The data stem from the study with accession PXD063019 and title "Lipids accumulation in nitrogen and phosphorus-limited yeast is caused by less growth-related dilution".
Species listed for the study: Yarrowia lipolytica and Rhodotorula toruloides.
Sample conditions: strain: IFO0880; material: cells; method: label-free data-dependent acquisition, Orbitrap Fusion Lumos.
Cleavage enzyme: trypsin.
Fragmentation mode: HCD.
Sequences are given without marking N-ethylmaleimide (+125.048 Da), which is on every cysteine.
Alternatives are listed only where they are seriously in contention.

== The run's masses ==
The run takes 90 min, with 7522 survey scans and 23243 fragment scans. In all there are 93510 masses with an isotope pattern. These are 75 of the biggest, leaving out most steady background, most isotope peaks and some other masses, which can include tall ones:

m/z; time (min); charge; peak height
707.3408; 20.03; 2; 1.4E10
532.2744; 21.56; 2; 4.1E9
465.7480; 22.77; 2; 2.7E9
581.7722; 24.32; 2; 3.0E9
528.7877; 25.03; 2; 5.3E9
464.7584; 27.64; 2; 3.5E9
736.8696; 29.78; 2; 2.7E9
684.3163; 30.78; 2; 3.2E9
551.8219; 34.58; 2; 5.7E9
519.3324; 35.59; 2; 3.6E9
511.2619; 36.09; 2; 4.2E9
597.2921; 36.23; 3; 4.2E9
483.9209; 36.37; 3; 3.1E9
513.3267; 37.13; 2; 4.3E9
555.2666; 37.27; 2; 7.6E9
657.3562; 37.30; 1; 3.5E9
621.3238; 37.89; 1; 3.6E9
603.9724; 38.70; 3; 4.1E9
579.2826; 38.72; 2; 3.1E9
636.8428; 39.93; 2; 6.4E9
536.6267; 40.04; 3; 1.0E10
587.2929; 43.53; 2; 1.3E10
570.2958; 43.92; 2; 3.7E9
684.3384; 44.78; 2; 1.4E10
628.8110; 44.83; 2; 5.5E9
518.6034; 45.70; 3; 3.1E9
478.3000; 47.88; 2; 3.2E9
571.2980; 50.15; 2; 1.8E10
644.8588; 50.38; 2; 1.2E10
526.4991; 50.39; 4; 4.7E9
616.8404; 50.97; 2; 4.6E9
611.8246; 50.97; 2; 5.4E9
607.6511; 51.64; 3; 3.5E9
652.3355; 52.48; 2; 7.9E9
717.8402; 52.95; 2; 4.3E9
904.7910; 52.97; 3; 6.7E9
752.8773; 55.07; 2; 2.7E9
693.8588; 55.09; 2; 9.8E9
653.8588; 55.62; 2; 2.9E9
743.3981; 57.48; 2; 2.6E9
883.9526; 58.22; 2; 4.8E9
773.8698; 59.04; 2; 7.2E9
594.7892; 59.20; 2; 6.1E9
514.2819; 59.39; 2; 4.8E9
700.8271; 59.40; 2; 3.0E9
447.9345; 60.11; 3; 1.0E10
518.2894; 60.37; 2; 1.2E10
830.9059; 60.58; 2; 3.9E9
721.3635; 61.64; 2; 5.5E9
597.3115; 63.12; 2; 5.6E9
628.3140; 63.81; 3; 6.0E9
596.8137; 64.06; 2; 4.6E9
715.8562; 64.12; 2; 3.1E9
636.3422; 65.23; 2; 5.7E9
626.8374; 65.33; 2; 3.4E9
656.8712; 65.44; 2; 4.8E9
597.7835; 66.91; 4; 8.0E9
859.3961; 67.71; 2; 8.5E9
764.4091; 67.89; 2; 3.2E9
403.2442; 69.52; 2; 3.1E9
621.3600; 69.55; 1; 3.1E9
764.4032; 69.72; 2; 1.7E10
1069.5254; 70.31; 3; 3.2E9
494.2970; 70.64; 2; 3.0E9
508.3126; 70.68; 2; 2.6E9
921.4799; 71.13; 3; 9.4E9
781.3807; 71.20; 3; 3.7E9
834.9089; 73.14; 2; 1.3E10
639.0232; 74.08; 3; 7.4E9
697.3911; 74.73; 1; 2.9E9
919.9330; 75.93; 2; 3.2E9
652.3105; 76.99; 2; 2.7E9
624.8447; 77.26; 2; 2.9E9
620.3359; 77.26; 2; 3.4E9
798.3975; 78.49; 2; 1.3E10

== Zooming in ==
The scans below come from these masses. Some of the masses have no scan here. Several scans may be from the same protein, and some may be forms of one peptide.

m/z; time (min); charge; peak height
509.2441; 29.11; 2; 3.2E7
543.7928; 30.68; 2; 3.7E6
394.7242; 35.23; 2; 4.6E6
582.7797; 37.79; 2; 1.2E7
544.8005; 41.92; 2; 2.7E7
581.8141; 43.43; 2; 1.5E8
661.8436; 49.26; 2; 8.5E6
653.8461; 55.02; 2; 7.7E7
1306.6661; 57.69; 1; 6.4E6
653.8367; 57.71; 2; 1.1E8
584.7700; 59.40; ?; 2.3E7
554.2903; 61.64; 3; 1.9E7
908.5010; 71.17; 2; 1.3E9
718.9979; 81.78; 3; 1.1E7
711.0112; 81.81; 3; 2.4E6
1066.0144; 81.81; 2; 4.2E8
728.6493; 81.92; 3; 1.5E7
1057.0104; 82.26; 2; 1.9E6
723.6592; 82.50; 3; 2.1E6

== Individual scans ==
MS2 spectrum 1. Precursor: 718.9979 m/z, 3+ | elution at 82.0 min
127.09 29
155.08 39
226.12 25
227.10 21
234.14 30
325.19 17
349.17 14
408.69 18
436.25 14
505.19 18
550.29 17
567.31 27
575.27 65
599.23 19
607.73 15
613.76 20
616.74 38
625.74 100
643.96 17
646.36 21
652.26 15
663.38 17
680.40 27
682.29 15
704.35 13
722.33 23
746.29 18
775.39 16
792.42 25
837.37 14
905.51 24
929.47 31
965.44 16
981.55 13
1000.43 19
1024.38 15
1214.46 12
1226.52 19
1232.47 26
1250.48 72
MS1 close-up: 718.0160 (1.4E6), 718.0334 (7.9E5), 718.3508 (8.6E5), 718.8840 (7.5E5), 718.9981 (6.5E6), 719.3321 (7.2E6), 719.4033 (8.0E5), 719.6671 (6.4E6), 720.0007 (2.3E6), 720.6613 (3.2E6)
Peptide: GPAPLNLEIPEYDFPEDSK + an aluminium ion in place of three protons (+23.958 Da) (site open) (confidence 90%)
From: Cytochrome b-c1 complex subunit Rieske, mitochondrial (FGENESH: predicted gene_4.93, A0A0K3CGZ5)
Annotated peaks:
127.09 29 a_2
155.08 39 b_2
226.12 25 b_3
227.10 21 int PE
234.14 30 y_2
325.19 17 int PLN
349.17 14 y_3
408.69 18 ?
436.25 14 b_5
505.19 18 ?
550.29 17 b_6
567.31 27 int PLNLE
575.27 65 y_5
599.23 19 ?
607.73 15 ?
613.76 20 ?
616.74 38 y_10-H2O 2+
625.74 100 y_10 2+
643.96 17 ?
646.36 21 b_7-NH3
652.26 15 ?
663.38 17 b_7
680.40 27 int PLNLEI
682.29 15 y_11 2+
704.35 13 ?
722.33 23 y_6
746.29 18 ?
775.39 16 b_8-NH3
792.42 25 b_8
837.37 14 ?
905.51 24 b_9
929.47 31 ?
965.44 16 y_16 2+
981.55 13 ?
1000.43 19 ?
1024.38 15 y_8
1214.46 12 ?
1226.52 19 ?
1232.47 26 y_10-H2O
1250.48 72 y_10

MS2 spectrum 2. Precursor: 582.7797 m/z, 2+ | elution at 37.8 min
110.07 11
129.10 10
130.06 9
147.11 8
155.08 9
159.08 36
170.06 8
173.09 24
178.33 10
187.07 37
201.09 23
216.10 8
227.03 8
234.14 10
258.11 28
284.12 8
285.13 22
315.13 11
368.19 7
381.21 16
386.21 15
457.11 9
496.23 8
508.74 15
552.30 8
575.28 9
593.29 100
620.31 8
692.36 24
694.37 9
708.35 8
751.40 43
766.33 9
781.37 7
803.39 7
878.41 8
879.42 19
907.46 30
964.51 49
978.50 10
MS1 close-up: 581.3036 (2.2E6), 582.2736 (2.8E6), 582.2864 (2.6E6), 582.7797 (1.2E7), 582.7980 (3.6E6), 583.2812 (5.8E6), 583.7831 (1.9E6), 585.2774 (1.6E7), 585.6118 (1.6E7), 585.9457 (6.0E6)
Peptide: DAASQVPDFSK (confidence 99%)
From: Cytochrome b-c1 complex subunit Rieske, mitochondrial (FGENESH: predicted gene_4.93, A0A0K3CGZ5)
Annotated peaks:
110.07 11 ?
129.10 10 y_1-H2O
130.06 9 ?
147.11 8 y_1
155.08 9 ?
159.08 36 a_2
170.06 8 ?
173.09 24 ?
178.33 10 ?
187.07 37 b_2
201.09 23 ?
216.10 8 int SQ
227.03 8 ?
234.14 10 y_2
258.11 28 b_3
284.12 8 ?
285.13 22 ?
315.13 11 ?
368.19 7 ?
381.21 16 y_3
386.21 15 int ASQV
457.11 9 ?
496.23 8 y_4
508.74 15 ?
552.30 8 ?
575.28 9 y_5-H2O
593.29 100 y_5
620.31 8 ?
692.36 24 y_6
694.37 9 ?
708.35 8 ?
751.40 43 ?
766.33 9 b_8-H2O
781.37 7 ?
803.39 7 y_7-NH3
878.41 8 ?
879.42 19 ?
907.46 30 y_8
964.51 49 ?
978.50 10 y_9

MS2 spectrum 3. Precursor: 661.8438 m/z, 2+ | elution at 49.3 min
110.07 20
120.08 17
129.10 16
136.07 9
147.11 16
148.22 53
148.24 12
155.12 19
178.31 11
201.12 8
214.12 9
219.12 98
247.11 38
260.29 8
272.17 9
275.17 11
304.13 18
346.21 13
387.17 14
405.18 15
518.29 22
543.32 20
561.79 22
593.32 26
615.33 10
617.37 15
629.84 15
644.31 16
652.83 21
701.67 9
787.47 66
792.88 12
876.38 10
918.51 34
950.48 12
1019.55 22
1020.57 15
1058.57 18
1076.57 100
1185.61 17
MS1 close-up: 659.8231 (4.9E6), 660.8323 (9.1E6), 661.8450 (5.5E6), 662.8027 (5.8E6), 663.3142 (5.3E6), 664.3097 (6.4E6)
Peptide: M(ox)VGTMGLVTAAGAK (confidence 99%)
From: Cytochrome b-c1 complex subunit Rieske, mitochondrial (FGENESH: predicted gene_4.93, A0A0K3CGZ5)
Annotated peaks:
110.07 20 ?
120.08 17 ?
129.10 16 y_1-H2O
136.07 9 ?
147.11 16 y_1
148.22 53 ?
148.24 12 ?
155.12 19 ?
178.31 11 ?
201.12 8 y_2-NH3
214.12 9 ?
219.12 98 a_2
247.11 38 b_2
260.29 8 ?
272.17 9 ?
275.17 11 y_3
304.13 18 b_3
346.21 13 y_4
387.17 14 b_4-H2O
405.18 15 b_4
518.29 22 y_6
543.32 20 ?
561.79 22 ?
593.32 26 ?
615.33 10 ?
617.37 15 y_7
629.84 15 precursor-CH4SO 2+
644.31 16 ?
652.83 21 precursor-H2O 2+
701.67 9 ?
787.47 66 y_9
792.88 12 ?
876.38 10 ?
918.51 34 y_10
950.48 12 ?
1019.55 22 y_11
1020.57 15 ?
1058.57 18 y_12-H2O
1076.57 100 y_12
1185.61 17 ?

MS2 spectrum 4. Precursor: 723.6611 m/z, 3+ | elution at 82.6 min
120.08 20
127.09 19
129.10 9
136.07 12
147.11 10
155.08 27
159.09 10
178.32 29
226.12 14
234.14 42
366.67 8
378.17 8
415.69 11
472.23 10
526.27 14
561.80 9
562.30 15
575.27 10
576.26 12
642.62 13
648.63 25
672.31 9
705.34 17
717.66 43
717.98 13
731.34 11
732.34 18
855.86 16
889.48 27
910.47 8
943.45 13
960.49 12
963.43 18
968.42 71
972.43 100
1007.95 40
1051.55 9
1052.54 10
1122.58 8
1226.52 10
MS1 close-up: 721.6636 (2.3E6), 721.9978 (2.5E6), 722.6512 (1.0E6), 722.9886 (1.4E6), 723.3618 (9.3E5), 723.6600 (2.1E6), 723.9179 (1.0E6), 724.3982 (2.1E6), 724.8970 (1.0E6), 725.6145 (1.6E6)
Peptide: GPAPLNLEIPEYDFPEDSK and a calcium ion in place of two protons (+37.947 Da), position not fixed by the fragments (confidence 40%); or none of these (confidence 60%)
From: Cytochrome b-c1 complex subunit Rieske, mitochondrial (FGENESH: predicted gene_4.93, A0A0K3CGZ5), if the peptide is right
Annotated peaks:
120.08 20 immonium F
127.09 19 a_2
129.10 9 y_1-H2O
136.07 12 immonium Y
147.11 10 y_1
155.08 27 b_2
159.09 10 ?
178.32 29 ?
226.12 14 b_3
234.14 42 y_2
366.67 8 ?
378.17 8 ?
415.69 11 ?
472.23 10 ?
526.27 14 ?
561.80 9 ?
562.30 15 ?
575.27 10 y_5
576.26 12 ?
642.62 13 ?
648.63 25 ?
672.31 9 ?
705.34 17 ?
717.66 43 precursor-H2O 3+
717.98 13 precursor-NH3 3+
731.34 11 ?
732.34 18 ?
855.86 16 ?
889.48 27 ?
910.47 8 ?
943.45 13 b_9
960.49 12 ?
963.43 18 y_16-H2O 2+
968.42 71 ?
972.43 100 y_16 2+
1007.95 40 y_17 2+
1051.55 9 ?
1052.54 10 ?
1122.58 8 ?
1226.52 10 y_10

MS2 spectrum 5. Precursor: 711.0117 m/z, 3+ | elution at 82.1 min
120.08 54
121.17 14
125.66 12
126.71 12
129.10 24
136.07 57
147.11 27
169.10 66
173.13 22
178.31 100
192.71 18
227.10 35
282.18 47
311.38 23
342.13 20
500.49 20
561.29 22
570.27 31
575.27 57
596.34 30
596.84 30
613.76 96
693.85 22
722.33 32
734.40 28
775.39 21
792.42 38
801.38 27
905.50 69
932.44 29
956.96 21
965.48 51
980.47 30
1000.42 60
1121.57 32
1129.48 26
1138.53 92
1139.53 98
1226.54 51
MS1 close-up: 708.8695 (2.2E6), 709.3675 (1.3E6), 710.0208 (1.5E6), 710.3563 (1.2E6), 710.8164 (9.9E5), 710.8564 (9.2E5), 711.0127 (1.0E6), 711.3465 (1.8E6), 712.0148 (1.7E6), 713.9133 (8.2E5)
Against scan 1, this peptide measures about 23.96 Da lighter. Recurring here: that scan's b_8, b_9, y_5 and y_6. Shifted by that mass, divided by the ion's charge: that scan's y_8 to 1000.42, y_10 to 1226.54, y_10 2+ to 613.76.
Peptide: GPAPLNLEIPEYDFPEDSK (confidence 90%)
From: Cytochrome b-c1 complex subunit Rieske, mitochondrial (FGENESH: predicted gene_4.93, A0A0K3CGZ5)
Annotated peaks:
120.08 54 immonium F
121.17 14 ?
125.66 12 ?
126.71 12 ?
129.10 24 y_1-H2O
136.07 57 immonium Y
147.11 27 y_1
169.10 66 int PA
173.13 22 ?
178.31 100 ?
192.71 18 ?
227.10 35 int PE
282.18 47 int APL
311.38 23 ?
342.13 20 int PED
500.49 20 ?
561.29 22 ?
570.27 31 ?
575.27 57 y_5
596.34 30 ?
596.84 30 ?
613.76 96 y_10 2+
693.85 22 ?
722.33 32 y_6
734.40 28 ?
775.39 21 b_8-NH3
792.42 38 b_8
801.38 27 ?
905.50 69 b_9
932.44 29 ?
956.96 21 ?
965.48 51 ?
980.47 30 y_17-NH3 2+
1000.42 60 y_8
1121.57 32 ?
1129.48 26 y_9
1138.53 92 ?
1139.53 98 ?
1226.54 51 y_10

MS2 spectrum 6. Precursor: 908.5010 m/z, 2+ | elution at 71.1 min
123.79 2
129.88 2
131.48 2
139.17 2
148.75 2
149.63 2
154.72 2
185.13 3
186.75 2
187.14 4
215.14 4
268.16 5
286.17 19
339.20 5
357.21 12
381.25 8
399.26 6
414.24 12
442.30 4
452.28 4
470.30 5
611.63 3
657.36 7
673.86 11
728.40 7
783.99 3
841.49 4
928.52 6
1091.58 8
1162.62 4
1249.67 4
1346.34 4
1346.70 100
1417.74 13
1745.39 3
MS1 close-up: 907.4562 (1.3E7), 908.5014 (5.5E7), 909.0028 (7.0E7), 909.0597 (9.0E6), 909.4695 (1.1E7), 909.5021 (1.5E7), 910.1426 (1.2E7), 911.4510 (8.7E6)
Peptide: AITLAPSAYSLASGVPAAR (confidence 99%)
From: Cytochrome b-c1 complex subunit Rieske, mitochondrial (FGENESH: predicted gene_4.93, A0A0K3CGZ5)
Annotated peaks:
123.79 2 ?
129.88 2 ?
131.48 2 ?
139.17 2 ?
148.75 2 ?
149.63 2 ?
154.72 2 ?
185.13 3 b_2
186.75 2 ?
187.14 4 int IT-CO
215.14 4 int IT
268.16 5 b_3-H2O
286.17 19 b_3
339.20 5 int VPAA
357.21 12 ?
381.25 8 b_4-H2O
399.26 6 b_4
414.24 12 y_4
442.30 4 a_5
452.28 4 b_5-H2O
470.30 5 b_5
611.63 3 ?
657.36 7 y_7
673.86 11 y_14 2+
728.40 7 y_8
783.99 3 ?
841.49 4 y_9
928.52 6 y_10
1091.58 8 y_11
1162.62 4 y_12
1249.67 4 ?
1346.34 4 ?
1346.70 100 y_14
1417.74 13 y_15
1745.39 3 ?

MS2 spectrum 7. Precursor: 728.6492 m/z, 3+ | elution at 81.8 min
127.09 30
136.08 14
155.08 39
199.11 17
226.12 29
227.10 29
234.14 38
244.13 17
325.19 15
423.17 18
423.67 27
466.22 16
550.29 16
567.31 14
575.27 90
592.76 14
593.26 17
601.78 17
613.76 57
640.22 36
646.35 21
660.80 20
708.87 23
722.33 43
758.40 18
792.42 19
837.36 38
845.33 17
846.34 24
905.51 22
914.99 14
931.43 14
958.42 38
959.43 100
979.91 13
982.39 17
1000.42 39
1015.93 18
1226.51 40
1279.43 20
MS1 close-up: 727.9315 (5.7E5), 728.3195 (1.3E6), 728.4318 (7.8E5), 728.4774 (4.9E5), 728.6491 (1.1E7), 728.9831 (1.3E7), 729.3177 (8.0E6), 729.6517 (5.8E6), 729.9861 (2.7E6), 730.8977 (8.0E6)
Against scan 5, this peptide measures about 52.91 Da heavier. Shared peaks include that scan's y_5, y_6, y_8, y_10 and y_10 2+. Moved by the same mass: that scan's b_8 to 845.33, b_9 to 958.42.
Peptide: GPAPLNLEIPEYDFPEDSK with an iron(III) ion in place of three protons (+52.911 Da); the site is not settled (confidence 90%)
From: Cytochrome b-c1 complex subunit Rieske, mitochondrial (FGENESH: predicted gene_4.93, A0A0K3CGZ5)
Annotated peaks:
127.09 30 a_2
136.08 14 immonium Y
155.08 39 b_2
199.11 17 int PE-CO
226.12 29 b_3
227.10 29 int PE
234.14 38 y_2
244.13 17 ?
325.19 15 int PLN
423.17 18 ?
423.67 27 ?
466.22 16 ?
550.29 16 b_6
567.31 14 ?
575.27 90 y_5
592.76 14 ?
593.26 17 ?
601.78 17 ?
613.76 57 y_10 2+
640.22 36 ?
646.35 21 b_7-NH3
660.80 20 ?
708.87 23 ?
722.33 43 y_6
758.40 18 ?
792.42 19 ?
837.36 38 y_7
845.33 17 b_8
846.34 24 ?
905.51 22 ?
914.99 14 ?
931.43 14 ?
958.42 38 b_9
959.43 100 ?
979.91 13 y_16 2+
982.39 17 ?
1000.42 39 y_8
1015.93 18 ?
1226.51 40 y_10
1279.43 20 ?

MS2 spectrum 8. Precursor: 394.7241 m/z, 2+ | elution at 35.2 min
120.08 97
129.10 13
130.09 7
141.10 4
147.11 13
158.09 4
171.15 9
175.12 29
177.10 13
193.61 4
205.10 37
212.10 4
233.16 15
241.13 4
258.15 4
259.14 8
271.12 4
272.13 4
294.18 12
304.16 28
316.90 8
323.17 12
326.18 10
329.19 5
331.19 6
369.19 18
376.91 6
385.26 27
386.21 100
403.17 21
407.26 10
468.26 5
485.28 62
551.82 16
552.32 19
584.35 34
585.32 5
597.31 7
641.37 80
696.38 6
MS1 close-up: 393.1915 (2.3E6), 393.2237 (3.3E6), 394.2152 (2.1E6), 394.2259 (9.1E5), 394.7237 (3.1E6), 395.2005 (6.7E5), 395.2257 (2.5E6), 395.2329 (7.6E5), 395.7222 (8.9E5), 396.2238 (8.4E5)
Peptide: FGVVPNR (confidence 99%)
From: BY PROTMAP: gi|342321004|gb|EGU12942.1| 2-dehydropantoate 2-reductase [Rhodotorula glutinis ATCC 204091] (FGENESH: predicted gene_5.466, A0A0K3CEW0)
Annotated peaks:
120.08 97 immonium F
129.10 13 ?
130.09 7 ?
141.10 4 ?
147.11 13 ?
158.09 4 y_1-NH3
171.15 9 ?
175.12 29 y_1
177.10 13 a_2
193.61 4 ?
205.10 37 b_2
212.10 4 int PN
233.16 15 ?
241.13 4 ?
258.15 4 ?
259.14 8 ?
271.12 4 ?
272.13 4 y_2-NH3
294.18 12 ?
304.16 28 b_3
316.90 8 ?
323.17 12 ?
326.18 10 ?
329.19 5 ?
331.19 6 ?
369.19 18 y_3-NH3
376.91 6 ?
385.26 27 ?
386.21 100 y_3
403.17 21 ?
407.26 10 ?
468.26 5 y_4-NH3
485.28 62 y_4
551.82 16 ?
552.32 19 ?
584.35 34 y_5
585.32 5 ?
597.31 7 ?
641.37 80 y_6
696.38 6 ?

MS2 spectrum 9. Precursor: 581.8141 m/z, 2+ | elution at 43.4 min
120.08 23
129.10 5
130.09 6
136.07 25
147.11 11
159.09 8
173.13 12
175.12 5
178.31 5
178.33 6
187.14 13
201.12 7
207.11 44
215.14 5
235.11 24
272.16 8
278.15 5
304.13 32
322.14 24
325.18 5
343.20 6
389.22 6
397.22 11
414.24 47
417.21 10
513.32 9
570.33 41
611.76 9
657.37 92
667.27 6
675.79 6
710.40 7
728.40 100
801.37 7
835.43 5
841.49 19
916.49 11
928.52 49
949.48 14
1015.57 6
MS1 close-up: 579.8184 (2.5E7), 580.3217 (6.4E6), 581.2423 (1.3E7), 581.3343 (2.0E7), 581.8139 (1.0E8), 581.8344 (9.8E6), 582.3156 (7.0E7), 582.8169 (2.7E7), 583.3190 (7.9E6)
Against scan 6, this peptide measures about 653.37 Da lighter. Recurring here: that scan's y_4, y_7, y_8, y_9 and y_10.
Peptide: AYSLASGVPAAR (confidence 99%)
From: Cytochrome b-c1 complex subunit Rieske, mitochondrial (FGENESH: predicted gene_4.93, A0A0K3CGZ5)
Annotated peaks:
120.08 23 ?
129.10 5 ?
130.09 6 ?
136.07 25 immonium Y
147.11 11 ?
159.09 8 ?
173.13 12 int SL-CO
175.12 5 y_1
178.31 5 ?
178.33 6 ?
187.14 13 ?
201.12 7 int SL
207.11 44 a_2
215.14 5 ?
235.11 24 b_2
272.16 8 int SLA
278.15 5 ?
304.13 32 b_3-H2O
322.14 24 b_3
325.18 5 int GVPA
343.20 6 ?
389.22 6 ?
397.22 11 y_4-NH3
414.24 47 y_4
417.21 10 b_4-H2O
513.32 9 y_5
570.33 41 y_6
611.76 9 ?
657.37 92 y_7
667.27 6 ?
675.79 6 ?
710.40 7 ?
728.40 100 y_8
801.37 7 ?
835.43 5 ?
841.49 19 y_9
916.49 11 ?
928.52 49 y_10
949.48 14 ?
1015.57 6 ?

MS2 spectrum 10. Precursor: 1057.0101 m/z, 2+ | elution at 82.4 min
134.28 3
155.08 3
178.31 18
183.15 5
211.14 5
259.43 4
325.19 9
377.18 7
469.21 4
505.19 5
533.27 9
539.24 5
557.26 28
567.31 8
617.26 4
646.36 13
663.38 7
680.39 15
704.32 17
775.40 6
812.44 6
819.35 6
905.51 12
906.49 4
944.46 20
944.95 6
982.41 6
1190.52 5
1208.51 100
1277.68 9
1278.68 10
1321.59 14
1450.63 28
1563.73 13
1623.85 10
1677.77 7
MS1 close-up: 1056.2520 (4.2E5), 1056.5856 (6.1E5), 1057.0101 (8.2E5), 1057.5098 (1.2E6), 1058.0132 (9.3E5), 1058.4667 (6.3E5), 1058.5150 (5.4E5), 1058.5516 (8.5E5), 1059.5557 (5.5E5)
Peptide: GPAPLNLEIPEYDFPED(-h2o)SK (confidence 35%); or GPAPLNLEIPEYDFPEDS(-h2o)K (confidence 30%); or GPAPLNLEIPEYDFPE(-h2o)DSK (confidence 20%)
From: Cytochrome b-c1 complex subunit Rieske, mitochondrial (FGENESH: predicted gene_4.93, A0A0K3CGZ5)
Annotated peaks under the best match:
134.28 3 ?
155.08 3 b_2
178.31 18 ?
183.15 5 int PL-CO
211.14 5 int PL
259.43 4 ?
325.19 9 int PLN
377.18 7 ?
469.21 4 ?
505.19 5 int PEYD
533.27 9 b_6-NH3
539.24 5 y_5-H2O
557.26 28 y_5
567.31 8 int PLNLE
617.26 4 ?
646.36 13 b_7-NH3
663.38 7 b_7
680.39 15 int PLNLEI
704.32 17 y_6
775.40 6 b_8-NH3
812.44 6 ?
819.35 6 y_7
905.51 12 b_9
906.49 4 ?
944.46 20 y_16 2+
944.95 6 ?
982.41 6 y_8
1190.52 5 ?
1208.51 100 y_10
1277.68 9 ?
1278.68 10 ?
1321.59 14 y_11
1450.63 28 y_12
1563.73 13 y_13
1623.85 10 ?
1677.77 7 y_14

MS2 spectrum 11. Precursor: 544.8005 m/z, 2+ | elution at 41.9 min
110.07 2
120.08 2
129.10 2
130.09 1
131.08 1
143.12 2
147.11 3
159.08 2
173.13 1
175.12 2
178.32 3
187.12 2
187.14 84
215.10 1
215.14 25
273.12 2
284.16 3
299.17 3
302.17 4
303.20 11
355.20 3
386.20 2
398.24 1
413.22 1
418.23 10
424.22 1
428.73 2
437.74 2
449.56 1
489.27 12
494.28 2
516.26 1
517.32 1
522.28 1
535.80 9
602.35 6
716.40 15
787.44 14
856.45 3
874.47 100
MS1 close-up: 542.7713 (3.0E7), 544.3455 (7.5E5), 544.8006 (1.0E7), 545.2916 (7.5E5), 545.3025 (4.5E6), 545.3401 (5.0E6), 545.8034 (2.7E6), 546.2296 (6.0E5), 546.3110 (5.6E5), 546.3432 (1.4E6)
Peptide: TLSANLAN(deam)GVK (confidence 99%)
From: FGENESH: predicted gene_11.196 protein (FGENESH: predicted gene_11.196, A0A0K3CJJ3)
Annotated peaks:
110.07 2 ?
120.08 2 ?
129.10 2 y_1-H2O
130.09 1 y_1-NH3
131.08 1 int SA-CO
143.12 2 ?
147.11 3 y_1
159.08 2 int SA
173.13 1 ?
175.12 2 ?
178.32 3 ?
187.12 2 ?
187.14 84 a_2
215.10 1 ?
215.14 25 b_2
273.12 2 int SAN
284.16 3 b_3-H2O
299.17 3 int ANL
302.17 4 b_3
303.20 11 y_3
355.20 3 b_4-H2O
386.20 2 int LSAN
398.24 1 ?
413.22 1 ?
418.23 10 y_4
424.22 1 ?
428.73 2 y_9-H2O 2+
437.74 2 y_9 2+
449.56 1 ?
489.27 12 y_5
494.28 2 y_10 2+
516.26 1 ?
517.32 1 ?
522.28 1 ?
535.80 9 precursor-H2O 2+
602.35 6 y_6
716.40 15 y_7
787.44 14 y_8
856.45 3 y_9-H2O
874.47 100 y_9

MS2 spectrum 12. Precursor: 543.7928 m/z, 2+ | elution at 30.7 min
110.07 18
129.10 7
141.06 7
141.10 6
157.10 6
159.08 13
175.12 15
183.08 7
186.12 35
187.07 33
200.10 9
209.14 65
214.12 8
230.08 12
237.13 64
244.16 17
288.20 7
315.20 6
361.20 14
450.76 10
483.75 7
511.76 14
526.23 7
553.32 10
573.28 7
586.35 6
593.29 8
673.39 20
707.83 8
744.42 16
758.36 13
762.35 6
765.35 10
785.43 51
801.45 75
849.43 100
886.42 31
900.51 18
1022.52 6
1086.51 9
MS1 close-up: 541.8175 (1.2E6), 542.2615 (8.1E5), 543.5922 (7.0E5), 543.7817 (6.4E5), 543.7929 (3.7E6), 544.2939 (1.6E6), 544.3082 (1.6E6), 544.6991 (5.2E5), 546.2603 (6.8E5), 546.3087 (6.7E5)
Peptide: GEVGASSALAPK (confidence 99%)
From: FGENESH: predicted gene_11.196 protein (FGENESH: predicted gene_11.196, A0A0K3CJJ3)
Annotated peaks:
110.07 18 ?
129.10 7 y_1-H2O
141.06 7 ?
141.10 6 ?
157.10 6 ?
159.08 13 a_2
175.12 15 ?
183.08 7 ?
186.12 35 ?
187.07 33 b_2
200.10 9 ?
209.14 65 ?
214.12 8 ?
230.08 12 ?
237.13 64 ?
244.16 17 y_2
288.20 7 ?
315.20 6 y_3
361.20 14 ?
450.76 10 y_10 2+
483.75 7 ?
511.76 14 ?
526.23 7 ?
553.32 10 ?
573.28 7 ?
586.35 6 y_6
593.29 8 ?
673.39 20 y_7
707.83 8 ?
744.42 16 y_8
758.36 13 ?
762.35 6 ?
765.35 10 ?
785.43 51 ?
801.45 75 y_9
849.43 100 ?
886.42 31 ?
900.51 18 y_10
1022.52 6 ?
1086.51 9 ?

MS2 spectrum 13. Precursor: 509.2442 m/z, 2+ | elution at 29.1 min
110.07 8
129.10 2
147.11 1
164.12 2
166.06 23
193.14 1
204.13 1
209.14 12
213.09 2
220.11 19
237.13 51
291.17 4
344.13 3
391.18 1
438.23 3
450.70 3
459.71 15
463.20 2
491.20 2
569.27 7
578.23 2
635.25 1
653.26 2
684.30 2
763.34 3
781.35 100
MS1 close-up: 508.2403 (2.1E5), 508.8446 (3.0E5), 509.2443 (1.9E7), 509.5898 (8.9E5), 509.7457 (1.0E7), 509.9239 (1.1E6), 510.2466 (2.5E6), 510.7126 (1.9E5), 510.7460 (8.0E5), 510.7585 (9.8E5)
Peptide: VHPDMFSGK (confidence 99%)
From: BY PROTMAP: gi|342319898|gb|EGU11843.1| Co-chaperone protein HscB mitochondrial [Rhodotorula glutinis ATCC 204091] (FGENESH: predicted gene_2.168, A0A0K3C8F0)
Annotated peaks:
110.07 8 immonium H
129.10 2 y_1-H2O
147.11 1 y_1
164.12 2 ?
166.06 23 ?
193.14 1 ?
204.13 1 y_2
209.14 12 a_2
213.09 2 int PD
220.11 19 ?
237.13 51 b_2
291.17 4 y_3
344.13 3 int PDM
391.18 1 y_7 2+
438.23 3 y_4
450.70 3 y_8-H2O 2+
459.71 15 y_8 2+
463.20 2 ?
491.20 2 int PDMF
569.27 7 y_5
578.23 2 int PDMFS
635.25 1 int PDMFSG
653.26 2 ?
684.30 2 y_6
763.34 3 y_7-H2O
781.35 100 y_7

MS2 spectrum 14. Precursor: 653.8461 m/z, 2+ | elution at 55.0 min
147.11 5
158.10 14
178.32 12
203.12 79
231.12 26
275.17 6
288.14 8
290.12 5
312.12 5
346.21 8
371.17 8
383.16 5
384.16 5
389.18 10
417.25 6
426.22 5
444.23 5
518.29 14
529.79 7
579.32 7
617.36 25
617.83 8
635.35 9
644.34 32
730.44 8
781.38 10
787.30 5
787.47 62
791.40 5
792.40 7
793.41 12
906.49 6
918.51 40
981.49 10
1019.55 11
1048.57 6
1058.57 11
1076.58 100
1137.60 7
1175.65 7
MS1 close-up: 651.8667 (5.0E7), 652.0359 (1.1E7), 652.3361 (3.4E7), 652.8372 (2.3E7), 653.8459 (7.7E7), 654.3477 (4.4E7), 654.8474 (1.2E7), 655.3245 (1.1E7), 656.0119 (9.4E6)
Compared with scan 3, the neutral mass is about 16.00 Da lighter. Shared peaks include scan 3's y_3, y_4, y_6, y_7, y_9, y_10, y_11 and y_12. Moved by the same mass: scan 3's b_2 to 231.12, b_3 to 288.14, b_4 to 389.18.
Peptide: MVGTMGLVTAAGAK (confidence 99%)
From: Cytochrome b-c1 complex subunit Rieske, mitochondrial (FGENESH: predicted gene_4.93, A0A0K3CGZ5)
Annotated peaks:
147.11 5 y_1
158.10 14 ?
178.32 12 ?
203.12 79 a_2
231.12 26 b_2
275.17 6 y_3
288.14 8 b_3
290.12 5 int GTM
312.12 5 ?
346.21 8 y_4
371.17 8 b_4-H2O
383.16 5 ?
384.16 5 ?
389.18 10 b_4
417.25 6 y_5
426.22 5 ?
444.23 5 ?
518.29 14 y_6
529.79 7 y_12-H2O 2+
579.32 7 y_13-H2O 2+
617.36 25 y_7
617.83 8 ?
635.35 9 ?
644.34 32 ?
730.44 8 y_8
781.38 10 ?
787.30 5 ?
787.47 62 y_9
791.40 5 ?
792.40 7 ?
793.41 12 ?
906.49 6 ?
918.51 40 y_10
981.49 10 ?
1019.55 11 y_11
1048.57 6 ?
1058.57 11 y_12-H2O
1076.58 100 y_12
1137.60 7 ?
1175.65 7 y_13

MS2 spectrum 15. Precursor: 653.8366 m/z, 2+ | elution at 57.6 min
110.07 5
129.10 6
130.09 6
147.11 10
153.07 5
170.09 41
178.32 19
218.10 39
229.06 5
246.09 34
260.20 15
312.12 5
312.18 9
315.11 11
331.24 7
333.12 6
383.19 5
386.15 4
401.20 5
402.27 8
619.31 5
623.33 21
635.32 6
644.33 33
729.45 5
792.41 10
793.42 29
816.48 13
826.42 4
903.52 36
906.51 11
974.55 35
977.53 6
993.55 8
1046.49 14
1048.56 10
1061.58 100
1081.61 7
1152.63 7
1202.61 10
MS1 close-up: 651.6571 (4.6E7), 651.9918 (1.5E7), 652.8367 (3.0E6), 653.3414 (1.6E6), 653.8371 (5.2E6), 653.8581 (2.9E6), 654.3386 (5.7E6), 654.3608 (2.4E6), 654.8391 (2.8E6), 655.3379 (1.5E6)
Peptide: NMSASSDVLALAK (confidence 98%)
From: Cytochrome b-c1 complex subunit Rieske, mitochondrial (FGENESH: predicted gene_4.93, A0A0K3CGZ5)
Annotated peaks:
110.07 5 ?
129.10 6 y_1-H2O
130.09 6 y_1-NH3
147.11 10 y_1
153.07 5 ?
170.09 41 ?
178.32 19 ?
218.10 39 a_2
229.06 5 b_2-NH3
246.09 34 b_2
260.20 15 ?
312.12 5 ?
312.18 9 ?
315.11 11 b_3-H2O
331.24 7 y_3
333.12 6 b_3
383.19 5 ?
386.15 4 b_4-H2O
401.20 5 ?
402.27 8 y_4
619.31 5 ?
623.33 21 ?
635.32 6 ?
644.33 33 ?
729.45 5 y_7
792.41 10 ?
793.42 29 ?
816.48 13 y_8
826.42 4 ?
903.52 36 y_9
906.51 11 ?
974.55 35 y_10
977.53 6 ?
993.55 8 ?
1046.49 14 ?
1048.56 10 ?
1061.58 100 y_11
1081.61 7 ?
1152.63 7 ?
1202.61 10 ?

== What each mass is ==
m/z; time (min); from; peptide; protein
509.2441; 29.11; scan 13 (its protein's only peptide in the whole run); VHPDMFSGK; BY PROTMAP: gi|342319898|gb|EGU11843.1| Co-chaperone protein HscB mitochondrial [Rhodotorula glutinis ATCC 204091] (A0A0K3C8F0) (rests on one peptide)
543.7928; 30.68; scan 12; GEVGASSALAPK; FGENESH: predicted gene_11.196 protein (A0A0K3CJJ3)
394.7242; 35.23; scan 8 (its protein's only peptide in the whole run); FGVVPNR; BY PROTMAP: gi|342321004|gb|EGU12942.1| 2-dehydropantoate 2-reductase [Rhodotorula glutinis ATCC 204091] (A0A0K3CEW0) (rests on one peptide)
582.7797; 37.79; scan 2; DAASQVPDFSK; Cytochrome b-c1 complex subunit Rieske, mitochondrial (A0A0K3CGZ5)
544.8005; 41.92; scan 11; TLSANLAN(deam)GVK; FGENESH: predicted gene_11.196 protein (A0A0K3CJJ3)
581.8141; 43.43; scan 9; AYSLASGVPAAR; Cytochrome b-c1 complex subunit Rieske, mitochondrial (A0A0K3CGZ5)
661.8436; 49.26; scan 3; M(ox)VGTMGLVTAAGAK; Cytochrome b-c1 complex subunit Rieske, mitochondrial (A0A0K3CGZ5)
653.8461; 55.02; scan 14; MVGTMGLVTAAGAK; Cytochrome b-c1 complex subunit Rieske, mitochondrial (A0A0K3CGZ5)
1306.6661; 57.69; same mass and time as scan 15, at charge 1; NMSASSDVLALAK; Cytochrome b-c1 complex subunit Rieske, mitochondrial (A0A0K3CGZ5)
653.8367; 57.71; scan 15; NMSASSDVLALAK; Cytochrome b-c1 complex subunit Rieske, mitochondrial (A0A0K3CGZ5)
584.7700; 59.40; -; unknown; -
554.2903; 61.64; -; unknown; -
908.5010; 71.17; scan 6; AITLAPSAYSLASGVPAAR; Cytochrome b-c1 complex subunit Rieske, mitochondrial (A0A0K3CGZ5)
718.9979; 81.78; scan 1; GPAPLNLEIPEYDFPEDSK and an aluminium ion in place of three protons (+23.958 Da), position not fixed by the fragments; Cytochrome b-c1 complex subunit Rieske, mitochondrial (A0A0K3CGZ5)
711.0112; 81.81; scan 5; GPAPLNLEIPEYDFPEDSK; Cytochrome b-c1 complex subunit Rieske, mitochondrial (A0A0K3CGZ5)
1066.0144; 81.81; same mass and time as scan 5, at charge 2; GPAPLNLEIPEYDFPEDSK; Cytochrome b-c1 complex subunit Rieske, mitochondrial (A0A0K3CGZ5)
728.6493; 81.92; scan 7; GPAPLNLEIPEYDFPEDSK with an iron(III) ion in place of three protons (+52.911 Da); the site is not settled; Cytochrome b-c1 complex subunit Rieske, mitochondrial (A0A0K3CGZ5)
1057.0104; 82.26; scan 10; GPAPLNLEIPEYDFPED(-h2o)SK (site uncertain); Cytochrome b-c1 complex subunit Rieske, mitochondrial (A0A0K3CGZ5)
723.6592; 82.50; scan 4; GPAPLNLEIPEYDFPEDSK and a calcium ion in place of two protons (+37.947 Da), position not fixed by the fragments (only a guess); Cytochrome b-c1 complex subunit Rieske, mitochondrial (A0A0K3CGZ5), if the peptide is right

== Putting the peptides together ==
- Scans 1, 2, 3, 5, 6, 7, 9, 10, 14 and 15: 6 peptides of Cytochrome b-c1 complex subunit Rieske, mitochondrial (FGENESH: predicted gene_4.93, A0A0K3CGZ5). These scans cover residues 7-25, 94-104, 121-134, 143-155 and 256-274 of its 278 residues. Scan 4 may belong here too.
- Scans 11 and 12: 2 peptides of FGENESH: predicted gene_11.196 protein (FGENESH: predicted gene_11.196, A0A0K3CJJ3). These scans cover residues 38-49 and 140-150 of its 185 residues.